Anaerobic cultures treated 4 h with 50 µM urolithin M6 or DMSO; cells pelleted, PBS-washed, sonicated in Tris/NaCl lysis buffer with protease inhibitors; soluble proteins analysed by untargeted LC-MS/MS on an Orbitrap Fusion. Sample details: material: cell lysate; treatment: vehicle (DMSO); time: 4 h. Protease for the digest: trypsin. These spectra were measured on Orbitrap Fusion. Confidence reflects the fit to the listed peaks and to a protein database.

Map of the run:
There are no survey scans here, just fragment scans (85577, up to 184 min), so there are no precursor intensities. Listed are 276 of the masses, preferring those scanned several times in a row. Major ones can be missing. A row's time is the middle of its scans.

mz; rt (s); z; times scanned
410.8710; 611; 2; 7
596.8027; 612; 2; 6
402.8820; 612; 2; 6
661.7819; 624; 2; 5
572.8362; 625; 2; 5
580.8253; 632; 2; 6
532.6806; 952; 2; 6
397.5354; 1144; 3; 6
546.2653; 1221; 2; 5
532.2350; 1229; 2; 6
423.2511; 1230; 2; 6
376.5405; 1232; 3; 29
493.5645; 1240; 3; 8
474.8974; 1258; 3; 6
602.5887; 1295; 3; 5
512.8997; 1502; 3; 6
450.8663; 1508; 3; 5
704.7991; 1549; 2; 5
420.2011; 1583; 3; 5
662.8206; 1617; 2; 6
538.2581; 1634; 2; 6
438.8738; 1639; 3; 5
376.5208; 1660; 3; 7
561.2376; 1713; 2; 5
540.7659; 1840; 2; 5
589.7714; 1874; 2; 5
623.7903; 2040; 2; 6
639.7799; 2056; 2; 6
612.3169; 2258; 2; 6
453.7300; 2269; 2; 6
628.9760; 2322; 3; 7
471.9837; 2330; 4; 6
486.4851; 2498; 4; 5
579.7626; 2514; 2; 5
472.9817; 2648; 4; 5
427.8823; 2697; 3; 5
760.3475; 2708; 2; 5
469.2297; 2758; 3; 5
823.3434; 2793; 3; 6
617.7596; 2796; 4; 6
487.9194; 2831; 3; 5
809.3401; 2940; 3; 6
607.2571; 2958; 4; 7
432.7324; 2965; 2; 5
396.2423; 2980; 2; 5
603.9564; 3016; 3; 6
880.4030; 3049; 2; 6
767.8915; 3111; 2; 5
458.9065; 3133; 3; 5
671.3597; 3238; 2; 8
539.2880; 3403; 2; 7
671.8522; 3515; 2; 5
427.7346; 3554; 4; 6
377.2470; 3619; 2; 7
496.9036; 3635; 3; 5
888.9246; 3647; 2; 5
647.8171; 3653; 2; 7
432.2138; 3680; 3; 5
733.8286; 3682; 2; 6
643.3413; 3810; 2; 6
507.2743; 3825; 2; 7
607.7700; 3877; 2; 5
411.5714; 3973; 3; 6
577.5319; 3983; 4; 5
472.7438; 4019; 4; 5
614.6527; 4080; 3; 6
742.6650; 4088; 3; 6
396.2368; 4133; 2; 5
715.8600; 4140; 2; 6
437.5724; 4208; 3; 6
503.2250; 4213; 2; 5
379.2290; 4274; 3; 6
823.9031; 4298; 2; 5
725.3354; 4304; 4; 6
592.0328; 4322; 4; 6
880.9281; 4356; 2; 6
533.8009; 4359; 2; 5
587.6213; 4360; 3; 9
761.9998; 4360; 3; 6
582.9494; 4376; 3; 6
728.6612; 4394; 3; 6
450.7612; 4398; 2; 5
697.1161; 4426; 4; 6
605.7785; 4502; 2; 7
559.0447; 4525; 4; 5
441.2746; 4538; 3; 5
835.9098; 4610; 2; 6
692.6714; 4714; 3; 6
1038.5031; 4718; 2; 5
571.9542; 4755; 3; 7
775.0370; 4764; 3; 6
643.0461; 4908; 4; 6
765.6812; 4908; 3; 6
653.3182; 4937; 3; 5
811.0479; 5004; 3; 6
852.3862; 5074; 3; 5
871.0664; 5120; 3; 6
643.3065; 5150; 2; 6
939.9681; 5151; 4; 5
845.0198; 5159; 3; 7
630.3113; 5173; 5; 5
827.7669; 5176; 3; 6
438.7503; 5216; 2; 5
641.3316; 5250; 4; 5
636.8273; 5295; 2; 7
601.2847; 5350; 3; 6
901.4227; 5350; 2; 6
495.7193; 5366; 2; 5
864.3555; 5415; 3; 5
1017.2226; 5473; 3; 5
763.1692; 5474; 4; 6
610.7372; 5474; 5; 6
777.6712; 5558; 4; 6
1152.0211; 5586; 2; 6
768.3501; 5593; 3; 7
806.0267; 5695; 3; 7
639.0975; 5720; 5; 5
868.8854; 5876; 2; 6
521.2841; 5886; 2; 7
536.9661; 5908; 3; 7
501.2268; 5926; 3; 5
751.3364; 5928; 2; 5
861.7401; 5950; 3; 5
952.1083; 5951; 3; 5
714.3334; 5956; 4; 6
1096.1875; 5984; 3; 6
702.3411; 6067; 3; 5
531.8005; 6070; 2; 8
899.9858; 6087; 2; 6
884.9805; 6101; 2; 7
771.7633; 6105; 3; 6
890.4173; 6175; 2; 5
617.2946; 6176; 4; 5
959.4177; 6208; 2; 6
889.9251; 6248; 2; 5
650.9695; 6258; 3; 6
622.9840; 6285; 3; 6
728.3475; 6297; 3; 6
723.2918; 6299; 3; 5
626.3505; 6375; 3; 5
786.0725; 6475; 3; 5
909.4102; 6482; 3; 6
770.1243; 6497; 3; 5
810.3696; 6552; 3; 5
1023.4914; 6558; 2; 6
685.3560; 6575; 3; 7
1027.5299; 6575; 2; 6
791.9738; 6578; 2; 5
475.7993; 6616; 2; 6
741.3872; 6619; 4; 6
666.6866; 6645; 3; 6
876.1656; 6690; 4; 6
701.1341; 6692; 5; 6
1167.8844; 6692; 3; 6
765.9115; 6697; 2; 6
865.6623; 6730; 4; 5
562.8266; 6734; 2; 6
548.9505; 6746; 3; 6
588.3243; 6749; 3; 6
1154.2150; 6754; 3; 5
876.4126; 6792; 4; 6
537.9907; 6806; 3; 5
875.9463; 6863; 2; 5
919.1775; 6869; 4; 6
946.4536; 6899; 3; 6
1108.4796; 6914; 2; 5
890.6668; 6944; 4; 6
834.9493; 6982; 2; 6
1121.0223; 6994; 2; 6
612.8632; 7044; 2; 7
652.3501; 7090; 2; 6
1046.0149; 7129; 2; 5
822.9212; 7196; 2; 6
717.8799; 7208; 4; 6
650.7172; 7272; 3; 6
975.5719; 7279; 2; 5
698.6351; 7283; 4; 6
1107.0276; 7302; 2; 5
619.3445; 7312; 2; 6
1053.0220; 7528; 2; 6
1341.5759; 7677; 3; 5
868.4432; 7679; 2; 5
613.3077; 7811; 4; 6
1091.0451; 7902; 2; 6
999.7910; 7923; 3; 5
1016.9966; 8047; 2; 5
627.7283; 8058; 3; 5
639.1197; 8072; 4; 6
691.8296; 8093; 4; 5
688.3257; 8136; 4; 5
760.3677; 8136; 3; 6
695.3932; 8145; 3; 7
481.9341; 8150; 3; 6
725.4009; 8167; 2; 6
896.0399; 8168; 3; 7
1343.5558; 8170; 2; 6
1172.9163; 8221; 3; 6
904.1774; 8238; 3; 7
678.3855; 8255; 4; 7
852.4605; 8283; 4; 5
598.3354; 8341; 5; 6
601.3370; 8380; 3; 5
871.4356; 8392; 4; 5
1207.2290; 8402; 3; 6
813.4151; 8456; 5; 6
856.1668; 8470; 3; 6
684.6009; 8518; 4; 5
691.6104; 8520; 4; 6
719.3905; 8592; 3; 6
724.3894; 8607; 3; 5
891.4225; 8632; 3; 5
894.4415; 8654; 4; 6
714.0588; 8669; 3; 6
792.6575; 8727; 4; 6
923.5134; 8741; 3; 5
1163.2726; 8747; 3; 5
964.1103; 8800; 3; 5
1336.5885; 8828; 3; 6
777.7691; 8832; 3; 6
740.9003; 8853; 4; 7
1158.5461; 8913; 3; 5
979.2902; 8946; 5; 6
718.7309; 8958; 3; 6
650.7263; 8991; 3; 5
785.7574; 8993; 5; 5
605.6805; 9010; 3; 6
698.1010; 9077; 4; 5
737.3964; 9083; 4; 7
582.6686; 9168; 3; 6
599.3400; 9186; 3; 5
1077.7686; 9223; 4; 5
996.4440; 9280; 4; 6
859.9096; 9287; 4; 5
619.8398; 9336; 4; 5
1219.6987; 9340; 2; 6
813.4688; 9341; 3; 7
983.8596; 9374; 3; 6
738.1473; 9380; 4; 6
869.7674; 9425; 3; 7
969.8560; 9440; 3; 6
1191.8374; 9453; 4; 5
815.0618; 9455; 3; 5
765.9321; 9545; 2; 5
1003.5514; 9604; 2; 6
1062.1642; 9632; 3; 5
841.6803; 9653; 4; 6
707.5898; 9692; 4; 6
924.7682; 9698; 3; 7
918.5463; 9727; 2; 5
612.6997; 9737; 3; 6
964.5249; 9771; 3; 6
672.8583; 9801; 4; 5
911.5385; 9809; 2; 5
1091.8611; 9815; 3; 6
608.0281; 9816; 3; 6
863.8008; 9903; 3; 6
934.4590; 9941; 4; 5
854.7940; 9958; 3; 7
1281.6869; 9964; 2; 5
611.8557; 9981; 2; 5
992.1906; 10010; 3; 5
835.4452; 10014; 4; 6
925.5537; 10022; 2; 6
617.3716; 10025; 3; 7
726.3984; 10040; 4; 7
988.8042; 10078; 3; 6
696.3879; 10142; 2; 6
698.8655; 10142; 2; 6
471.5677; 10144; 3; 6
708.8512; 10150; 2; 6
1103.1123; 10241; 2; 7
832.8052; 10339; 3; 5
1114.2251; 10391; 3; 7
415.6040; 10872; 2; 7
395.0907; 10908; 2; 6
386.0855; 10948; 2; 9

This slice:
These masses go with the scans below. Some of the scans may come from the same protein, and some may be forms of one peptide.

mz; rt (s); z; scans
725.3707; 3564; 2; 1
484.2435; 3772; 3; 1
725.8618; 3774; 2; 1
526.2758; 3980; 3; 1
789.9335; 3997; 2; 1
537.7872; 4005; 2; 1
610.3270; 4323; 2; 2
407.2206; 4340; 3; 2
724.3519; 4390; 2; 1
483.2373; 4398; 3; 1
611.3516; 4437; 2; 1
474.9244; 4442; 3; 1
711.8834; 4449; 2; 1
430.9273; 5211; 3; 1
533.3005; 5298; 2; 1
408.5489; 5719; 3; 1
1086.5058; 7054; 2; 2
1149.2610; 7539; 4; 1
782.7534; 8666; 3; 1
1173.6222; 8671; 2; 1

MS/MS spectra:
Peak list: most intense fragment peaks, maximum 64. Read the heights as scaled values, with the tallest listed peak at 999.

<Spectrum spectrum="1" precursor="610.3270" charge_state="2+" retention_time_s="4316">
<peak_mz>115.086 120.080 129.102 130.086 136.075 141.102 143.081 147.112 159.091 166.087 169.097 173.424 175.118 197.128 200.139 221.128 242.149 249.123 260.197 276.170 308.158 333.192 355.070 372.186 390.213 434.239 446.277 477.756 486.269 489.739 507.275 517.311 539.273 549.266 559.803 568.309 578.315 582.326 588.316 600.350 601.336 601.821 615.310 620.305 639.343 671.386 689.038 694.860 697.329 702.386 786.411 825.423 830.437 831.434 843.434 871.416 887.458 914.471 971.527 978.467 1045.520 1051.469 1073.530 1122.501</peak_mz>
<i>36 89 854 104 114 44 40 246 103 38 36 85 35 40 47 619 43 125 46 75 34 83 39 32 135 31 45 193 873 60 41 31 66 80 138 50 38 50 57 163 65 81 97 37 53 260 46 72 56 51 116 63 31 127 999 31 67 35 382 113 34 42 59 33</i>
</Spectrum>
Call: TFKGDAPLGWK, probability 0.99
Source protein: Rubrerythrin (ABID13_001890, A0A3E2VDS5, Enterocloster citroniae)
Peaks accounted for: 120.080: imm. F, 129.102: y1-18, 130.086: y1-17, 141.102: int(AP-28), 147.112: y1, 159.091: imm. W, 169.097: int(AP), 221.128: a2, 249.123: b2, 276.170: int(FK), 333.192: y2, 372.186: int(KGDA), 390.213: y3, 434.239: b4, 477.756: y9-17^2+, 486.269: y9^2+, 549.266: b5, 559.803: y10^2+, 600.350: y5, 620.305: b6, 671.386: y6, 786.411: y7, 825.423: y8-18, 830.437: b8, 843.434: y8, 887.458: b9, 971.527: y9, 1073.530: b10

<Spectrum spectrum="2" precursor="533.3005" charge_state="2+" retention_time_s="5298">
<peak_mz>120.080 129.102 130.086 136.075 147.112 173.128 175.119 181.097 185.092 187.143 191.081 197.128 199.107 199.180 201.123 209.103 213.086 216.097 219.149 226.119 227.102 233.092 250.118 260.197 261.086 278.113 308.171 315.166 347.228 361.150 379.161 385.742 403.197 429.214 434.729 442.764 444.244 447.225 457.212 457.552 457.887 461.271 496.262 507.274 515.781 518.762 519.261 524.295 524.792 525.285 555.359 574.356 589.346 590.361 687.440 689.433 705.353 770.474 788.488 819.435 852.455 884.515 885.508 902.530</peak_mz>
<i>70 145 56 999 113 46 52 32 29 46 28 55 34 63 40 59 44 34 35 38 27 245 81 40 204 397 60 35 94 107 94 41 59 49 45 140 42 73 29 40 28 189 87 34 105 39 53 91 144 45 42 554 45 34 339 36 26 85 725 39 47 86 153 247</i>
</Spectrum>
Call: YNTLLNSLK, probability 0.99
Source protein: Rubrerythrin (ABID13_001890, A0A3E2VDS5, Enterocloster citroniae)
Peaks accounted for: 129.102: y1-18, 130.086: y1-17, 136.075: imm. Y, 147.112: y1, 173.128: int(SL-28), 201.123: int(SL), 216.097: int(NT), 250.118: a2, 260.197: y2, 261.086: b2-17, 278.113: b2, 315.166: int(LNS), 347.228: y3, 361.150: b3-18, 379.161: b3, 385.742: y7-18^2+, 442.764: y8-18^2+, 444.244: y4-17, 461.271: y4, 524.295: p-18^2+, 524.792: p-17^2+, 574.356: y5, 687.440: y6, 770.474: y7-18, 788.488: y7, 884.515: y8-18, 885.508: y8-17, 902.530: y8

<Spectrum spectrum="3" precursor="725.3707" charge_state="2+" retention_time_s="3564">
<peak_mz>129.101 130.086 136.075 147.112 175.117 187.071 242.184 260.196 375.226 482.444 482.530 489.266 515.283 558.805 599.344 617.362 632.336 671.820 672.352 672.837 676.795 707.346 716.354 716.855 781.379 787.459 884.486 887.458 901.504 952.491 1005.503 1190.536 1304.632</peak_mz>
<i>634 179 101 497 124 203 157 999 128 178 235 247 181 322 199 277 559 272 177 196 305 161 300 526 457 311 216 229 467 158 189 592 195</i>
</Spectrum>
Call: GEFSQNGIKNDLK, probability 0.99
Source protein: Peptidyl-prolyl cis-trans isomerase (CLOSTASPAR_05543, C0D8E5, [Clostridium] asparagiforme)
Peaks accounted for: 129.101: y1-18, 130.086: y1-17, 147.112: y1, 187.071: b2, 242.184: y2-18, 260.196: y2, 375.226: y3, 489.266: y4, 515.283: y9^2+, 558.805: y10^2+, 599.344: y5-18, 617.362: y5, 632.336: y11^2+, 716.354: p-18^2+, 716.855: p-17^2+, 787.459: y7, 884.486: y8-17, 901.504: y8, 1190.536: b11

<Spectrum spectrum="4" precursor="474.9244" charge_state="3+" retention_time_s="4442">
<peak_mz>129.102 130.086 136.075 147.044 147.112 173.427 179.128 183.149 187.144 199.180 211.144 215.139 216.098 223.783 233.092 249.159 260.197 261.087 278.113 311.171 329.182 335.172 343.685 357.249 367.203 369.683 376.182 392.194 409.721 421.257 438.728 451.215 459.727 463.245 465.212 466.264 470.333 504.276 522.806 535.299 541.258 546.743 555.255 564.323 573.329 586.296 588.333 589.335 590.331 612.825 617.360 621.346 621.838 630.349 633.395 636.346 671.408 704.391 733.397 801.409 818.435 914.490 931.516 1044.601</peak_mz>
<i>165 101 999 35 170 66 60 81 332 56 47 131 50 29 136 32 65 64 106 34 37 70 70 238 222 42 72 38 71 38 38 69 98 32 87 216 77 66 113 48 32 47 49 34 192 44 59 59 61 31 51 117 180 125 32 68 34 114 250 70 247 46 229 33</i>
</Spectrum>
Compared with scan 2, the neutral mass is about 357.16 Da heavier. The peaks in common include that scan's b2 and y1. Moved by the same mass: scan 2's y2 to 617.360 (y5 here), y3 to 704.391 (y6 here), y4 to 818.435 (y7 here), y5 to 931.516 (y8 here), y6 to 1044.601 (y9 here).
Call: YNTLLNSLKNDK, probability 0.99
Source protein: Rubrerythrin (ABID13_001890, A0A3E2VDS5, Enterocloster citroniae)
Peaks accounted for: 129.102: y1-18, 130.086: y1-17, 136.075: imm. Y, 147.112: y1, 187.144: int(TL-28), 215.139: int(TL), 216.098: int(NT), 261.087: b2-17, 278.113: b2, 311.171: int(NTL-18), 329.182: int(NTL), 376.182: y3, 409.721: y7^2+, 466.264: y8^2+, 504.276: y4, 522.806: y9^2+, 564.323: y10-18^2+, 573.329: y10^2+, 617.360: y5, 621.346: y11-18^2+, 621.838: y11-17^2+, 630.349: y11^2+, 704.391: y6, 801.409: y7-17, 818.435: y7, 914.490: y8-17, 931.516: y8, 1044.601: y9

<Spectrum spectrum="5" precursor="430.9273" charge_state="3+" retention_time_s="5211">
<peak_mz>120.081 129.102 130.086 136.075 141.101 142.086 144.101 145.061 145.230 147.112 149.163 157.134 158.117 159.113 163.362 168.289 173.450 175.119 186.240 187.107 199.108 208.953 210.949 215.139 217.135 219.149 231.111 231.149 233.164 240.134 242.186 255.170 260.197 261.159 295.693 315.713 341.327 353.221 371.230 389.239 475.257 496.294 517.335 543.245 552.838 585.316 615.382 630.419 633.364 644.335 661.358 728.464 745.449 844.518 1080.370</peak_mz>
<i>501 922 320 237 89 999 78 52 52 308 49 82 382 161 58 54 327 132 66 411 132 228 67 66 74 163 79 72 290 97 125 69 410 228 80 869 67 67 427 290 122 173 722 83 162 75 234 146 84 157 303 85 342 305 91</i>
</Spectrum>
Call: none found

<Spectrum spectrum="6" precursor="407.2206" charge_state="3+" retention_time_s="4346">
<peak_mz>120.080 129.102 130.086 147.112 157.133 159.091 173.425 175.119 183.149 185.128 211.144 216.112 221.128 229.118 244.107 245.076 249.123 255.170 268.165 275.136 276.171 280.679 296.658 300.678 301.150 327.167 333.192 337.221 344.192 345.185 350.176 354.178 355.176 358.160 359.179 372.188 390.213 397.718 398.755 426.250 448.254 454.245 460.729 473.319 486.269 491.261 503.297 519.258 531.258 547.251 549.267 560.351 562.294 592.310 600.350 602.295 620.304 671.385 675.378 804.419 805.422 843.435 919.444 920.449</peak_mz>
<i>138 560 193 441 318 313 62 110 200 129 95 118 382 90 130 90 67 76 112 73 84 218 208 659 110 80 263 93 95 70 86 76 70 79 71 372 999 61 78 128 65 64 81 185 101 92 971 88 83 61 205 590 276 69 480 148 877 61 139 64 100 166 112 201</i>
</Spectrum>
The same neutral mass as scan 1, at another charge. Shared peaks include scan 1's b6, y1, y2, y3, y5, y6, y8 and y9^2+.
Call: TFKGDAPLGWK, probability 0.99
Source protein: Rubrerythrin (ABID13_001890, A0A3E2VDS5, Enterocloster citroniae)
Peaks accounted for: 120.080: imm. F, 129.102: y1-18, 130.086: y1-17, 147.112: y1, 159.091: imm. W, 183.149: int(PL-28), 211.144: int(PL), 216.112: int(GW-28), 221.128: a2, 244.107: int(GW), 249.123: b2, 268.165: int(PLG), 275.136: b5^2+, 276.171: int(FK), 300.678: y5^2+, 301.150: int(KGD), 333.192: y2, 350.176: b7-18^2+, 359.179: b7^2+, 372.188: int(KGDA), 390.213: y3, 454.245: int(PLGW), 486.269: y9^2+, 503.297: y4, 531.258: b5-18, 549.267: b5, 592.310: a6, 600.350: y5, 602.295: b6-18, 620.304: b6, 671.385: y6, 843.435: y8

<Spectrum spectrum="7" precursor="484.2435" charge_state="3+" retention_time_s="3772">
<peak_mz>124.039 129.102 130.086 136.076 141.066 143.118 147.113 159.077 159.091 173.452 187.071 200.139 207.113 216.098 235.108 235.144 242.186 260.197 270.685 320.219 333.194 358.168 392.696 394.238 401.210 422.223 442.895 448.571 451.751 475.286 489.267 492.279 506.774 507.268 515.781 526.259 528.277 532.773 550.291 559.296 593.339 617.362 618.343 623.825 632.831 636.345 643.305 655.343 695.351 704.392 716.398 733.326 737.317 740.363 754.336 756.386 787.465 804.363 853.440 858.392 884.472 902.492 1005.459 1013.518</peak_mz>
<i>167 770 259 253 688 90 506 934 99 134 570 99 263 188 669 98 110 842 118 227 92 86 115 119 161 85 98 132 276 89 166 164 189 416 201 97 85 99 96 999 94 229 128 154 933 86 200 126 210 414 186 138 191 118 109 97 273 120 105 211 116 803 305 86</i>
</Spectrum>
Compared with scan 3, the neutral mass is about 0.98 Da heavier. Shared peaks include that scan's b2, y1, y2, y4, y5 and y7. Shifted by that mass, divided by the ion's charge: scan 3's y8 to 902.492, y9^2+ to 515.781, y10^2+ to 559.296, y11^2+ to 632.831.
Call: GEFSQN[Deamidated]GIKNDLK, probability 0.99
Source protein: Peptidyl-prolyl cis-trans isomerase (CLOSTASPAR_05543, C0D8E5, [Clostridium] asparagiforme)
Peaks accounted for: 129.102: y1-18, 130.086: y1-17, 147.113: y1, 159.077: a2, 187.071: b2, 207.113: int(FS-28), 216.098: int(SQ), 235.108: int(FS), 242.186: y2-18, 260.197: y2, 394.238: y7^2+, 422.223: y11^3+, 451.751: y8^2+, 489.267: y4, 506.774: y9-18^2+, 507.268: y9-17^2+, 515.781: y9^2+, 550.291: y10-18^2+, 559.296: y10^2+, 617.362: y5, 623.825: y11-18^2+, 632.831: y11^2+, 787.465: y7, 902.492: y8, 1013.518: y9-17

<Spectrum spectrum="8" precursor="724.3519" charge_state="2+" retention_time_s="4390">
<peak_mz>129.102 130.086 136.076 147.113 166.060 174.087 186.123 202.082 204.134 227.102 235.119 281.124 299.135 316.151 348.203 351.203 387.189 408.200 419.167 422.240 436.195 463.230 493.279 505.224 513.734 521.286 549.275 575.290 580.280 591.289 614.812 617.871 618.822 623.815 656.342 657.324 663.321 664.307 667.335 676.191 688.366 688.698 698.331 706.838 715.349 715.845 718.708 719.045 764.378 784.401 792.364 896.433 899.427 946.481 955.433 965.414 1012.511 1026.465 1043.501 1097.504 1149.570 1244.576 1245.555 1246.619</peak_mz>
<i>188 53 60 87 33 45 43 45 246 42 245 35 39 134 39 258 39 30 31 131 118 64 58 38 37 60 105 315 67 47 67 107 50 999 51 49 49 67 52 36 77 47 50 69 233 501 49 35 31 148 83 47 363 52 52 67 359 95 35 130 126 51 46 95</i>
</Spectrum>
Call: NSPHLDGAYAAFGK, probability 0.99
Source protein: Peptidyl-prolyl cis-trans isomerase (CLOSTASPAR_05543, C0D8E5, [Clostridium] asparagiforme)
Peaks accounted for: 129.102: y1-18, 130.086: y1-17, 136.076: imm. Y, 147.113: y1, 174.087: a2, 186.123: y2-18, 202.082: b2, 204.134: y2, 235.119: int(PH), 281.124: b3-18, 299.135: b3, 348.203: int(PHL), 351.203: y3, 408.200: a4, 419.167: b4-17, 422.240: y4, 436.195: b4, 463.230: int(PHLD), 493.279: y5, 505.224: b10-17^2+, 513.734: b10^2+, 521.286: a5, 549.275: b5, 575.290: y11^2+, 591.289: int(PHLDGA), 614.812: y12-18^2+, 623.815: y12^2+, 656.342: y6, 664.307: b6, 667.335: y13^2+, 715.349: p-18^2+, 715.845: p-17^2+, 784.401: y8, 792.364: b8, 899.427: y9, 955.433: b9, 1012.511: y10, 1026.465: b10, 1097.504: b11, 1149.570: y11, 1244.576: b12, 1246.619: y12

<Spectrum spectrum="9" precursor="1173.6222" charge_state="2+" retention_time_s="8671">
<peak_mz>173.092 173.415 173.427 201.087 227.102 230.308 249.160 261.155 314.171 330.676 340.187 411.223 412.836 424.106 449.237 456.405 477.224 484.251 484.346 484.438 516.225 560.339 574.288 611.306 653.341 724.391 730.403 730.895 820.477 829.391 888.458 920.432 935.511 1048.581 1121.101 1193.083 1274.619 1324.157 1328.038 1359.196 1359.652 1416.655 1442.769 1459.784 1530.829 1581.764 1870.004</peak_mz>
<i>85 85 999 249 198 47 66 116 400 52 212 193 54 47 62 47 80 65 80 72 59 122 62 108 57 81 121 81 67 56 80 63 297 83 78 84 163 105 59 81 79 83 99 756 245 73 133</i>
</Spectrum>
Call: AELYPEIAPNTVNNFISLVNK, probability 0.99
Source protein: Peptidyl-prolyl cis-trans isomerase (CLOSTASPAR_05543, C0D8E5, [Clostridium] asparagiforme)
Peaks accounted for: 173.092: a2, 201.087: b2, 227.102: int(PE), 261.155: y2, 314.171: b3, 340.187: int(PEI), 411.223: int(PEIA), 560.339: y5, 574.288: b5, 730.403: y13^2+, 935.511: y17^2+, 1048.581: y9, 1442.769: y13-17, 1459.784: y13, 1530.829: y14, 1870.004: y17

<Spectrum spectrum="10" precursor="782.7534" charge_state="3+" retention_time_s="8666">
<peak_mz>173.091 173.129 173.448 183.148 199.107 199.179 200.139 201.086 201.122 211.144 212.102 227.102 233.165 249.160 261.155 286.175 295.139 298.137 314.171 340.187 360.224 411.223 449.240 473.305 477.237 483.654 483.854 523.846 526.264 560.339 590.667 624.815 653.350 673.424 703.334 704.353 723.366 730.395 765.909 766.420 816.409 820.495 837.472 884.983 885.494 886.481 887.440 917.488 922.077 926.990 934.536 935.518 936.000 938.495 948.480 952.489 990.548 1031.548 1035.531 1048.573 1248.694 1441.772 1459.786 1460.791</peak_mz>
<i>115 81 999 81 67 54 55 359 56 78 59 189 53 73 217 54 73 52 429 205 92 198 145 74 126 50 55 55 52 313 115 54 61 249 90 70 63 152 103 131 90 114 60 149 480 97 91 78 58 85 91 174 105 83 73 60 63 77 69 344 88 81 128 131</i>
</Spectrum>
The same neutral mass as scan 9, at another charge and at about the same time. Shared peaks include scan 9's b2, b3, y2, y5, y9, y13, y13^2+ and y17^2+.
Call: AELYPEIAPNTVNNFISLVNK, probability 0.90
Source protein: Peptidyl-prolyl cis-trans isomerase (CLOSTASPAR_05543, C0D8E5, [Clostridium] asparagiforme)
Peaks accounted for: 173.091: a2, 173.129: int(TV-28), 199.107: int(PE-28), 201.086: b2, 201.122: int(TV), 212.102: int(PN), 227.102: int(PE), 261.155: y2, 286.175: a3, 314.171: b3, 340.187: int(PEI), 360.224: y3, 411.223: int(PEIA), 449.240: a4, 473.305: y4, 477.237: b4, 526.264: int(PNTVN), 560.339: y5, 673.424: y6, 703.334: b6, 730.395: y13^2+, 765.909: y14^2+, 816.409: b7, 820.495: y7, 887.440: b8, 926.990: y17-17^2+, 934.536: y8, 935.518: y17^2+, 1031.548: y9-17, 1048.573: y9, 1248.694: y11, 1441.772: y13-18, 1459.786: y13, 1460.791: y13 isotope

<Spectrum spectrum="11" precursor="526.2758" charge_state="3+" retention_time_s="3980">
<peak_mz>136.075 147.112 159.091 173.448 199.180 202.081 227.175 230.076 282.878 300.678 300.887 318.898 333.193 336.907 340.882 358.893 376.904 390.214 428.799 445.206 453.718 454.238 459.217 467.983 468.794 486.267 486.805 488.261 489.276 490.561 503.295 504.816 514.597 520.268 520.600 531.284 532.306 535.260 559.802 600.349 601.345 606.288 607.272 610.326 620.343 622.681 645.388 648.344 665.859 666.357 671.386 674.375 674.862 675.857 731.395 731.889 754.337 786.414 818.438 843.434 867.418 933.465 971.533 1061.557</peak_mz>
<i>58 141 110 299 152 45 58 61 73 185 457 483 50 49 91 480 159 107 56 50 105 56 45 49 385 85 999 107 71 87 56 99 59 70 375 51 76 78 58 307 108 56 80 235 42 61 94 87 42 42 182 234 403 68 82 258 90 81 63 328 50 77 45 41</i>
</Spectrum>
Against scan 6, the neutral mass is about 357.17 Da heavier. The peaks in common include scan 6's y2, y3, y4, y5, y5^2+, y6, y8 and y9^2+. Moved by the same mass, divided by the ion's charge: scan 6's b2 to 606.288 (b5 here), b5^2+ to 453.718 (b8^2+ here).
Call: NDKTFKGDAPLGWK, probability 0.99
Source protein: Rubrerythrin (ABID13_001890, A0A3E2VDS5, Enterocloster citroniae)
Peaks accounted for: 147.112: y1, 159.091: imm. W, 202.081: a2, 230.076: b2, 300.678: y5^2+, 333.193: y2, 390.214: y3, 445.206: b8-17^2+, 453.718: b8^2+, 459.217: b4, 486.267: y9^2+, 488.261: y13^3+, 503.295: y4, 520.268: p-18^3+, 520.600: p-17^3+, 559.802: y10^2+, 600.349: y5, 606.288: b5, 610.326: y11^2+, 665.859: y12-17^2+, 666.357: y12-17^2+ isotope, 671.386: y6, 674.375: y12^2+, 731.889: y13^2+, 786.414: y7, 843.434: y8, 971.533: y9

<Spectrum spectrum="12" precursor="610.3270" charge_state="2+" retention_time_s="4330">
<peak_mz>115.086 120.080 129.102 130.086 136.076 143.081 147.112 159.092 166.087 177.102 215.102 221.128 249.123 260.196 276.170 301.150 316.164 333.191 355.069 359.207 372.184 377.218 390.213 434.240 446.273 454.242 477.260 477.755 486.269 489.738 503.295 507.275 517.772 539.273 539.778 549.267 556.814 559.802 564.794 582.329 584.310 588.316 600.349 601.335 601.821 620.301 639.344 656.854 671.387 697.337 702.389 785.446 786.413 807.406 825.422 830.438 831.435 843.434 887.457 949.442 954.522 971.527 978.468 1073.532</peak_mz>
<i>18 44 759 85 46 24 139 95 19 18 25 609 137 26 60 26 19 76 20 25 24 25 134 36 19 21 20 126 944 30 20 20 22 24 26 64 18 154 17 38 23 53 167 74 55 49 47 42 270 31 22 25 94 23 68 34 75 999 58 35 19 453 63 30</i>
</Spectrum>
Same precursor as scan 1 and at about the same time. The peaks in common include that scan's y3, y5, y6, y7, y8, y9, y9^2+ and y10^2+.
Call: TFKGDAPLGWK, probability 0.99
Source protein: Rubrerythrin (ABID13_001890, A0A3E2VDS5, Enterocloster citroniae)
Peaks accounted for: 120.080: imm. F, 129.102: y1-18, 130.086: y1-17, 147.112: y1, 159.092: imm. W, 221.128: a2, 249.123: b2, 276.170: int(FK), 301.150: int(KGD), 316.164: y2-17, 333.191: y2, 359.207: b3-18, 372.184: int(KGDA), 377.218: b3, 390.213: y3, 434.240: b4, 454.242: int(PLGW), 477.260: y9-18^2+, 477.755: y9-17^2+, 486.269: y9^2+, 503.295: y4, 549.267: b5, 559.802: y10^2+, 600.349: y5, 620.301: b6, 671.387: y6, 786.413: y7, 825.422: y8-18, 830.438: b8, 843.434: y8, 887.457: b9, 971.527: y9, 1073.532: b10

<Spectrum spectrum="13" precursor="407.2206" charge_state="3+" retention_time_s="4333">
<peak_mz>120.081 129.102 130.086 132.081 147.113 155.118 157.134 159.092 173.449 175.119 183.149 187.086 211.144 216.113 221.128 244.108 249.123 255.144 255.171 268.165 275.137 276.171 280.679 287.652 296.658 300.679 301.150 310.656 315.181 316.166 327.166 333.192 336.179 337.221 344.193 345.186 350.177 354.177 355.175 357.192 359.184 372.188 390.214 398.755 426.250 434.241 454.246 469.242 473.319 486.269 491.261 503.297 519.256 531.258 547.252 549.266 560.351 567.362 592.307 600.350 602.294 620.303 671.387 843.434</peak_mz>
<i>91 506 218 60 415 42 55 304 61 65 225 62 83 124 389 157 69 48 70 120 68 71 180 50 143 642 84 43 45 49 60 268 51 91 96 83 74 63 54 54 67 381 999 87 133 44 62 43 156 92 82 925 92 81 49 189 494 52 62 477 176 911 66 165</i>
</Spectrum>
Same precursor as scan 6 and at about the same time. Shared peaks include scan 6's y2, y3, y4, y5, y5^2+, y6, y8 and y9^2+.
Call: TFKGDAPLGWK, probability 0.99
Source protein: Rubrerythrin (ABID13_001890, A0A3E2VDS5, Enterocloster citroniae)
Peaks accounted for: 120.081: imm. F, 129.102: y1-18, 130.086: y1-17, 147.113: y1, 159.092: imm. W, 183.149: int(PL-28), 211.144: int(PL), 216.113: int(GW-28), 221.128: a2, 244.108: int(GW), 249.123: b2, 268.165: int(PLG), 275.137: b5^2+, 276.171: int(FK), 300.679: y5^2+, 301.150: int(KGD), 310.656: b6^2+, 315.181: y2-18, 316.166: y2-17, 333.192: y2, 350.177: b7-18^2+, 357.192: int(LGW), 359.184: b7^2+, 372.188: int(KGDA), 390.214: y3, 434.241: b4, 454.246: int(PLGW), 486.269: y9^2+, 503.297: y4, 531.258: b5-18, 549.266: b5, 592.307: a6, 600.350: y5, 602.294: b6-18, 620.303: b6, 671.387: y6, 843.434: y8

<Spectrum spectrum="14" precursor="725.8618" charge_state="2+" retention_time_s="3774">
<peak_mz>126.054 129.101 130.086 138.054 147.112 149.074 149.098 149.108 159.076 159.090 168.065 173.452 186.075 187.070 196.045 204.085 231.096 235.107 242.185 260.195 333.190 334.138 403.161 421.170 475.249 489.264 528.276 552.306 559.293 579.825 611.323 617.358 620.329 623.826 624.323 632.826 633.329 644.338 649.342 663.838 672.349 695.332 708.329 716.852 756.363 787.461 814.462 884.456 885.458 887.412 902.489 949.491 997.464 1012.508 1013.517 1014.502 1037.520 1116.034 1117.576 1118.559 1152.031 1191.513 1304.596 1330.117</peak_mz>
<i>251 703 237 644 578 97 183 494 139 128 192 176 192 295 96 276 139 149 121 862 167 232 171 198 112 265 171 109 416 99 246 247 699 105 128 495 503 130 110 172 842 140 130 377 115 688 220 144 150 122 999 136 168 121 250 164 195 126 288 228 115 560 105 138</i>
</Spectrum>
The same neutral mass as scan 7, at another charge and at about the same time. Shared peaks include that scan's y1, y2, y4, y5, y7, y8, y10^2+ and y11^2+.
Call: GEFSQN[Deamidated]GIKNDLK, probability 0.99
Source protein: Peptidyl-prolyl cis-trans isomerase (CLOSTASPAR_05543, C0D8E5, [Clostridium] asparagiforme)
Peaks accounted for: 129.101: y1-18, 130.086: y1-17, 147.112: y1, 159.076: a2, 187.070: b2, 235.107: int(FS), 242.185: y2-18, 260.195: y2, 334.138: b3, 403.161: b4-18, 421.170: b4, 489.264: y4, 559.293: y10^2+, 617.358: y5, 623.826: y11-18^2+, 624.323: y11-18^2+ isotope, 632.826: y11^2+, 633.329: y11^2+ isotope, 716.852: p-18^2+, 787.461: y7, 885.458: y8-17, 902.489: y8, 1013.517: y9-17, 1117.576: y10, 1191.513: b11, 1304.596: b12

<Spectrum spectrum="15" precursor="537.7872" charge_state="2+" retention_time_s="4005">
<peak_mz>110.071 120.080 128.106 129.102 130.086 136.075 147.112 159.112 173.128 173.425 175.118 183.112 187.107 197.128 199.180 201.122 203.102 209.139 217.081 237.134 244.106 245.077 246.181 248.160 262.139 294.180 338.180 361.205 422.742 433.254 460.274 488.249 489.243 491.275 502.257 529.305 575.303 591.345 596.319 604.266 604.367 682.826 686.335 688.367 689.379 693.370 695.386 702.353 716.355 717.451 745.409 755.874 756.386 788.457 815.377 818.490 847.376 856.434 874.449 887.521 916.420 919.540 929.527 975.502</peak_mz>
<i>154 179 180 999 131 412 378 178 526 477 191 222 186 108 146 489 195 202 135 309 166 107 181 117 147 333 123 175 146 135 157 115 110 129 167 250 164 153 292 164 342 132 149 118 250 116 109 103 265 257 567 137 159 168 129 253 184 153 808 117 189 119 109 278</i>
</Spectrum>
Call: VTEGLDVVDK, probability 0.99
Source protein: Peptidyl-prolyl cis-trans isomerase (CLOSTASPAR_05543, C0D8E5, [Clostridium] asparagiforme)
Peaks accounted for: 129.102: y1-18, 130.086: y1-17, 147.112: y1, 173.128: a2, 183.112: b2-18, 201.122: b2, 262.139: y2, 361.205: y3, 460.274: y4, 488.249: y9^2+, 575.303: y5, 745.409: y7, 856.434: y8-18, 874.449: y8, 975.502: y9
Probable second peptide in the scan: HVPVYVTEDMVGHK (3+), giving 237.134: b2, 433.254: b4, 596.319: b5, 695.386: b6, 916.420: y8

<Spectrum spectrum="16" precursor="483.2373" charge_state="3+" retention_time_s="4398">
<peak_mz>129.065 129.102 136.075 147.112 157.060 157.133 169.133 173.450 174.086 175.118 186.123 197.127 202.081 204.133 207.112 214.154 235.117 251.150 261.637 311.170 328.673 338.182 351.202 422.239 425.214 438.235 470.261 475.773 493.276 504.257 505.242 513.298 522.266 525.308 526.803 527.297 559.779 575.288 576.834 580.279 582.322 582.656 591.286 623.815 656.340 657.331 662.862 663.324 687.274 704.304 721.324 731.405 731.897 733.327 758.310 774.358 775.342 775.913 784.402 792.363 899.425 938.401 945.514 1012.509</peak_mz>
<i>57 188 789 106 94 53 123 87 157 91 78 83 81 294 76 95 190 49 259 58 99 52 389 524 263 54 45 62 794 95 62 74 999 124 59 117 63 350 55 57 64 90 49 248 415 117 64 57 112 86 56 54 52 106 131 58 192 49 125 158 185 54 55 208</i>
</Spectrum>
The same neutral mass as scan 8, at another charge and at about the same time. Shared peaks include scan 8's y4, y5, y6, y8, y9, y10, y11^2+ and y12^2+.
Call: NSPHLDGAYAAFGK, probability 0.99
Source protein: Peptidyl-prolyl cis-trans isomerase (CLOSTASPAR_05543, C0D8E5, [Clostridium] asparagiforme)
Peaks accounted for: 129.065: int(GA), 129.102: y1-18, 136.075: imm. Y, 147.112: y1, 174.086: a2, 186.123: y2-18, 202.081: b2, 204.133: y2, 235.117: int(PH), 251.150: int(HL), 328.673: y6^2+, 351.202: y3, 422.239: y4, 493.276: y5, 575.288: y11^2+, 591.286: int(PHLDGA), 623.815: y12^2+, 656.340: y6, 704.304: b7-17, 721.324: b7, 774.358: b8-18, 775.342: b8-17, 784.402: y8, 792.363: b8, 899.425: y9, 938.401: b9-17, 1012.509: y10

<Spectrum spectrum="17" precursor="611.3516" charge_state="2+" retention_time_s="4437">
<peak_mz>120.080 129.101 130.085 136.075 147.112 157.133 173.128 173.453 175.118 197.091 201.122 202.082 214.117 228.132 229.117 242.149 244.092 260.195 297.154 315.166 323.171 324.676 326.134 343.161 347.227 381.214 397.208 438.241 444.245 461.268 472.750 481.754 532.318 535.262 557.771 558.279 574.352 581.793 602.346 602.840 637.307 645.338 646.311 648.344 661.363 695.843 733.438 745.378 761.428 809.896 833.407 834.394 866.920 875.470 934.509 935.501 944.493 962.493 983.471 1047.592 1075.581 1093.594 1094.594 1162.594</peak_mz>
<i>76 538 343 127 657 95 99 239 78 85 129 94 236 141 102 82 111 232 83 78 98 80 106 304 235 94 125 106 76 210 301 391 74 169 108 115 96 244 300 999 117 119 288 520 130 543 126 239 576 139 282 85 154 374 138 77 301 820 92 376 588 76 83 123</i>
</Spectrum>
Compared with scan 2, this peptide measures about 156.10 Da heavier. Recurring here: that scan's y1, y2, y3, y4 and y5. Shifted by that mass: scan 2's b3 to 535.262 (b4 here).
Call: RYNTLLNSLK, probability 0.99
Source protein: Rubrerythrin (ABID13_001890, A0A3E2VDS5, Enterocloster citroniae)
Peaks accounted for: 129.101: y1-18, 130.085: y1-17, 136.075: imm. Y, 147.112: y1, 173.128: int(SL-28), 201.122: int(SL), 202.082: int(NS), 228.132: int(LN), 260.195: y2, 297.154: int(LNS-18), 315.166: int(LNS), 324.676: b5^2+, 347.227: y3, 381.214: b6^2+, 438.241: b7^2+, 444.245: y4-17, 461.268: y4, 472.750: b8-18^2+, 481.754: b8^2+, 535.262: b4, 574.352: y5, 602.346: p-18^2+, 602.840: p-17^2+, 648.344: b5, 761.428: b6, 875.470: b7, 934.509: a8, 944.493: b8-18, 962.493: b8, 1047.592: y9-18, 1075.581: b9
Probable second peptide in the scan: VNEVVESLEGDEKTGAR (3+), giving 175.118: y1, 214.117: b2, 343.161: b3, 532.318: y5, 661.363: y6, 833.407: y8

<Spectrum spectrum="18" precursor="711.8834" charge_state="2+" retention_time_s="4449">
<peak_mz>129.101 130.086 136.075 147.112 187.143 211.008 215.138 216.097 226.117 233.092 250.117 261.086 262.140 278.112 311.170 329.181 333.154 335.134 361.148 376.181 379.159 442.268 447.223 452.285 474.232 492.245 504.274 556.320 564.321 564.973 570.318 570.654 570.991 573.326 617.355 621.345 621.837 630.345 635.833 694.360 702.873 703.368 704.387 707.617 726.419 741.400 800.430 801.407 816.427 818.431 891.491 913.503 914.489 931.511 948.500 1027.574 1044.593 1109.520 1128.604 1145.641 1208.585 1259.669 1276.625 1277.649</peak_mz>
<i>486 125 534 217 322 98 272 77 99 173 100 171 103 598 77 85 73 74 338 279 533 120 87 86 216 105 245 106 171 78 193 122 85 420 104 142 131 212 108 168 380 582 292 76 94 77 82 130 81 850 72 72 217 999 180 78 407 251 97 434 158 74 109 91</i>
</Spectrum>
The same neutral mass as scan 4, in a different charge state and at about the same time. Recurring here: scan 4's y4, y5, y6, y7, y8, y9, y10^2+ and y11^2+.
Call: YNTLLNSLKNDK, probability 0.99
Source protein: Rubrerythrin (ABID13_001890, A0A3E2VDS5, Enterocloster citroniae)
Peaks accounted for: 129.101: y1-18, 130.086: y1-17, 136.075: imm. Y, 147.112: y1, 187.143: int(TL-28), 215.138: int(TL), 216.097: int(NT), 250.117: a2, 261.086: b2-17, 262.140: y2, 278.112: b2, 311.170: int(NTL-18), 329.181: int(NTL), 361.148: b3-18, 376.181: y3, 379.159: b3, 474.232: b4-18, 492.245: b4, 504.274: y4, 564.321: y10-18^2+, 573.326: y10^2+, 617.355: y5, 621.345: y11-18^2+, 621.837: y11-17^2+, 630.345: y11^2+, 702.873: p-18^2+, 703.368: p-17^2+, 704.387: y6, 800.430: y7-18, 801.407: y7-17, 818.431: y7, 913.503: y8-18, 914.489: y8-17, 931.511: y8, 1027.574: y9-17, 1044.593: y9, 1128.604: y10-17, 1145.641: y10, 1259.669: y11, 1276.625: b11

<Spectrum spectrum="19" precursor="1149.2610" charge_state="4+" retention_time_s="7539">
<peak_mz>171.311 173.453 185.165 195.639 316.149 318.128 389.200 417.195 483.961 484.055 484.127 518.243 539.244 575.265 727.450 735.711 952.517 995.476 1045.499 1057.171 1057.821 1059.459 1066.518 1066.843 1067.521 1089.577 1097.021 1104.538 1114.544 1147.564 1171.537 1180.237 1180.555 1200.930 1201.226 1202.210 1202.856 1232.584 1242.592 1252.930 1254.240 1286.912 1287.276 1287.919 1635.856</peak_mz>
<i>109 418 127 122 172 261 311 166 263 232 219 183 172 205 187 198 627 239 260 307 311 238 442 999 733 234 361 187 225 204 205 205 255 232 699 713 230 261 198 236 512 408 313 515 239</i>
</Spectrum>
Call: none found

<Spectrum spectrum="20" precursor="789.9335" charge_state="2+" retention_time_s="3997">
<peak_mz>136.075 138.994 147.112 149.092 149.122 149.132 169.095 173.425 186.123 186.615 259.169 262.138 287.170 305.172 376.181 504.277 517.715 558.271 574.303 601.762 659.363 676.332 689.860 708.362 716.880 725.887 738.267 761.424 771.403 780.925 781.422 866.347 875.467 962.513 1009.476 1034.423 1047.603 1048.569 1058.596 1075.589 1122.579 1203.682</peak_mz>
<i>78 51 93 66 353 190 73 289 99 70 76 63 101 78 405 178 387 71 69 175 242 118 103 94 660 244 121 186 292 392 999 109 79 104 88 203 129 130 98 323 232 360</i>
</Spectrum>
Relative to scan 18, the neutral mass is about 156.10 Da heavier. The peaks in common include that scan's y1, y2, y3 and y4.
Call: RYNTLLNSLKNDK, probability 0.99
Source protein: Rubrerythrin (ABID13_001890, A0A3E2VDS5, Enterocloster citroniae)
Peaks accounted for: 136.075: imm. Y, 147.112: y1, 262.138: y2, 376.181: y3, 504.277: y4, 659.363: b11^2+, 708.362: b12-17^2+, 716.880: b12^2+, 761.424: b6, 780.925: p-18^2+, 781.422: p-17^2+, 875.467: b7, 962.513: b8, 1075.589: b9, 1203.682: b10

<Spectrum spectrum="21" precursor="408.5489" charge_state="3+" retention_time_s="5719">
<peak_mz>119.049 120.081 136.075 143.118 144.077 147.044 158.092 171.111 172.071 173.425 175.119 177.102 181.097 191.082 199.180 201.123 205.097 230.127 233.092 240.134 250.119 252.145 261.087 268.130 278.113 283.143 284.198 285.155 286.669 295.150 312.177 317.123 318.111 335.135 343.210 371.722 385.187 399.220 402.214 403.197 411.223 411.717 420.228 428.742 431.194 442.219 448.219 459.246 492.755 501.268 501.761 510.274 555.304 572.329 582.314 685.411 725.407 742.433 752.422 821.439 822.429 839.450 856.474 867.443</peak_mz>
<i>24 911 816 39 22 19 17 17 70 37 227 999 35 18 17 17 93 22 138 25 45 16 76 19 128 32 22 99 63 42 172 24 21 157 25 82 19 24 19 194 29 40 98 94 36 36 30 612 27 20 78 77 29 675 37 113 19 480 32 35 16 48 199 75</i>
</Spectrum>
Call: GFYNGLIFHR, probability 0.99
Source protein: Peptidyl-prolyl cis-trans isomerase (CLOSTASPAR_05543, C0D8E5, [Clostridium] asparagiforme)
Peaks accounted for: 120.081: imm. F, 136.075: imm. Y, 143.118: int(GL-28), 144.077: int(NG-28), 158.092: y1-17, 171.111: int(GL), 172.071: int(NG), 175.119: y1, 177.102: a2, 205.097: b2, 230.127: y3^2+, 250.119: int(YN-28), 278.113: int(YN), 284.198: int(GLI), 285.155: int(NGL), 286.669: y4^2+, 295.150: y2-17, 312.177: y2, 335.135: int(YNG), 343.210: y5^2+, 371.722: y6^2+, 420.228: y7-17^2+, 428.742: y7^2+, 442.219: y3-17, 448.219: int(YNGL), 459.246: y3, 501.761: y8-17^2+, 510.274: y8^2+, 555.304: y4-17, 572.329: y4, 685.411: y5, 725.407: y6-17, 742.433: y6, 839.450: y7-17, 856.474: y7

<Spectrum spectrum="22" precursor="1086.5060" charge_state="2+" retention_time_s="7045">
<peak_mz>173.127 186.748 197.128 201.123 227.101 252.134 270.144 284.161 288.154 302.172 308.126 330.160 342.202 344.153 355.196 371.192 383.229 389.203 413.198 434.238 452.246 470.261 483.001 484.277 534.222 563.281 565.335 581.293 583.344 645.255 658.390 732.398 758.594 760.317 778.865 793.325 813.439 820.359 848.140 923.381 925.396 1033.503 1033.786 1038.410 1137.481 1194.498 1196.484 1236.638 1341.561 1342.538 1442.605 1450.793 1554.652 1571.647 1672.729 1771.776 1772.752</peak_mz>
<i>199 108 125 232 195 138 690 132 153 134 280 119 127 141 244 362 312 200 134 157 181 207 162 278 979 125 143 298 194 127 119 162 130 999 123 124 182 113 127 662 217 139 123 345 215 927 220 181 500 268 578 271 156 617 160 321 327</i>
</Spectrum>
Call: ISSITVETFGVDYPEPEKC[+58.0055], probability 0.90
Source protein: Peptidyl-prolyl cis-trans isomerase (CLOSTASPAR_05543, C0D8E5, [Clostridium] asparagiforme)
Peaks accounted for: 173.127: a2, 201.123: b2, 227.101: int(PE), 270.144: b3-18, 284.161: int(SIT-18), 288.154: b3, 302.172: int(SIT), 308.126: y2, 355.196: int(PEK), 383.229: b4-18, 389.203: int(SSIT), 484.277: b5-18, 534.222: y4, 581.293: int(PEPEK), 583.344: b6-18, 645.255: y5-18, 760.317: y6, 813.439: b8-18, 923.381: y7, 1038.410: y8, 1137.481: y9, 1194.498: y10, 1341.561: y11, 1442.605: y12, 1554.652: y13-17, 1571.647: y13, 1771.776: y15

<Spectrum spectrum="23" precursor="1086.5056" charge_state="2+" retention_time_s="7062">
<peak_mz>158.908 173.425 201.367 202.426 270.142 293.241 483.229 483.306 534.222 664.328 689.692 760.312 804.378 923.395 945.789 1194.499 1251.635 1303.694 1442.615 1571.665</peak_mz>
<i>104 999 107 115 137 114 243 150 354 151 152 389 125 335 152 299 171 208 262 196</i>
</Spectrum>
The same precursor as scan 22 and at about the same time. The peaks in common include scan 22's y4, y6, y7, y10, y12 and y13.
Call: ISSITVETFGVDYPEPEKC[+58.0055], probability 0.90
Source protein: Peptidyl-prolyl cis-trans isomerase (CLOSTASPAR_05543, C0D8E5, [Clostridium] asparagiforme)
Peaks accounted for: 270.142: b3-18, 534.222: y4, 760.312: y6, 923.395: y7, 1194.499: y10, 1442.615: y12, 1571.665: y13

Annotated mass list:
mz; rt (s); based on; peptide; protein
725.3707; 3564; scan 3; GEFSQNGIKNDLK; Peptidyl-prolyl cis-trans isomerase (C0D8E5)
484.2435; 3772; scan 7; GEFSQN[Deamidated]GIKNDLK; Peptidyl-prolyl cis-trans isomerase (C0D8E5)
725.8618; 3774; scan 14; GEFSQN[Deamidated]GIKNDLK; Peptidyl-prolyl cis-trans isomerase (C0D8E5)
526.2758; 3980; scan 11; NDKTFKGDAPLGWK; Rubrerythrin (A0A3E2VDS5)
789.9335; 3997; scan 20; RYNTLLNSLKNDK; Rubrerythrin (A0A3E2VDS5)
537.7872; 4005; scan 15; VTEGLDVVDK; Peptidyl-prolyl cis-trans isomerase (C0D8E5)
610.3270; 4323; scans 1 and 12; TFKGDAPLGWK; Rubrerythrin (A0A3E2VDS5)
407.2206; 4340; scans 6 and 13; TFKGDAPLGWK; Rubrerythrin (A0A3E2VDS5)
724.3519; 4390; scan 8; NSPHLDGAYAAFGK; Peptidyl-prolyl cis-trans isomerase (C0D8E5)
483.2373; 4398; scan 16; NSPHLDGAYAAFGK; Peptidyl-prolyl cis-trans isomerase (C0D8E5)
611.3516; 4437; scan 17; RYNTLLNSLK; Rubrerythrin (A0A3E2VDS5)
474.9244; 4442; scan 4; YNTLLNSLKNDK; Rubrerythrin (A0A3E2VDS5)
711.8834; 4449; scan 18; YNTLLNSLKNDK; Rubrerythrin (A0A3E2VDS5)
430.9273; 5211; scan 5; no label; -
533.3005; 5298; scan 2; YNTLLNSLK; Rubrerythrin (A0A3E2VDS5)
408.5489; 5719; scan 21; GFYNGLIFHR; Peptidyl-prolyl cis-trans isomerase (C0D8E5)
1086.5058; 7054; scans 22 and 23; ISSITVETFGVDYPEPEKC[+58.0055]; Peptidyl-prolyl cis-trans isomerase (C0D8E5)
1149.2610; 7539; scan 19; no label; -
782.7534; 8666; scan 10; AELYPEIAPNTVNNFISLVNK; Peptidyl-prolyl cis-trans isomerase (C0D8E5)
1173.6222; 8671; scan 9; AELYPEIAPNTVNNFISLVNK; Peptidyl-prolyl cis-trans isomerase (C0D8E5)

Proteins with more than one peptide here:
- Scans 1, 2, 4, 6, 11, 12, 13, 17, 18 and 20: 6 peptides of Rubrerythrin (ABID13_001890, A0A3E2VDS5, Enterocloster citroniae). These scans cover residues 122-145 of its 179 residues.
- Scans 3, 7, 8, 9, 10, 14, 15, 16, 21, 22 and 23: 6 peptides of Peptidyl-prolyl cis-trans isomerase (CLOSTASPAR_05543, C0D8E5, [Clostridium] asparagiforme). These scans cover residues 18-48, 74-86, 113-136 and 154-172 of its 172 residues.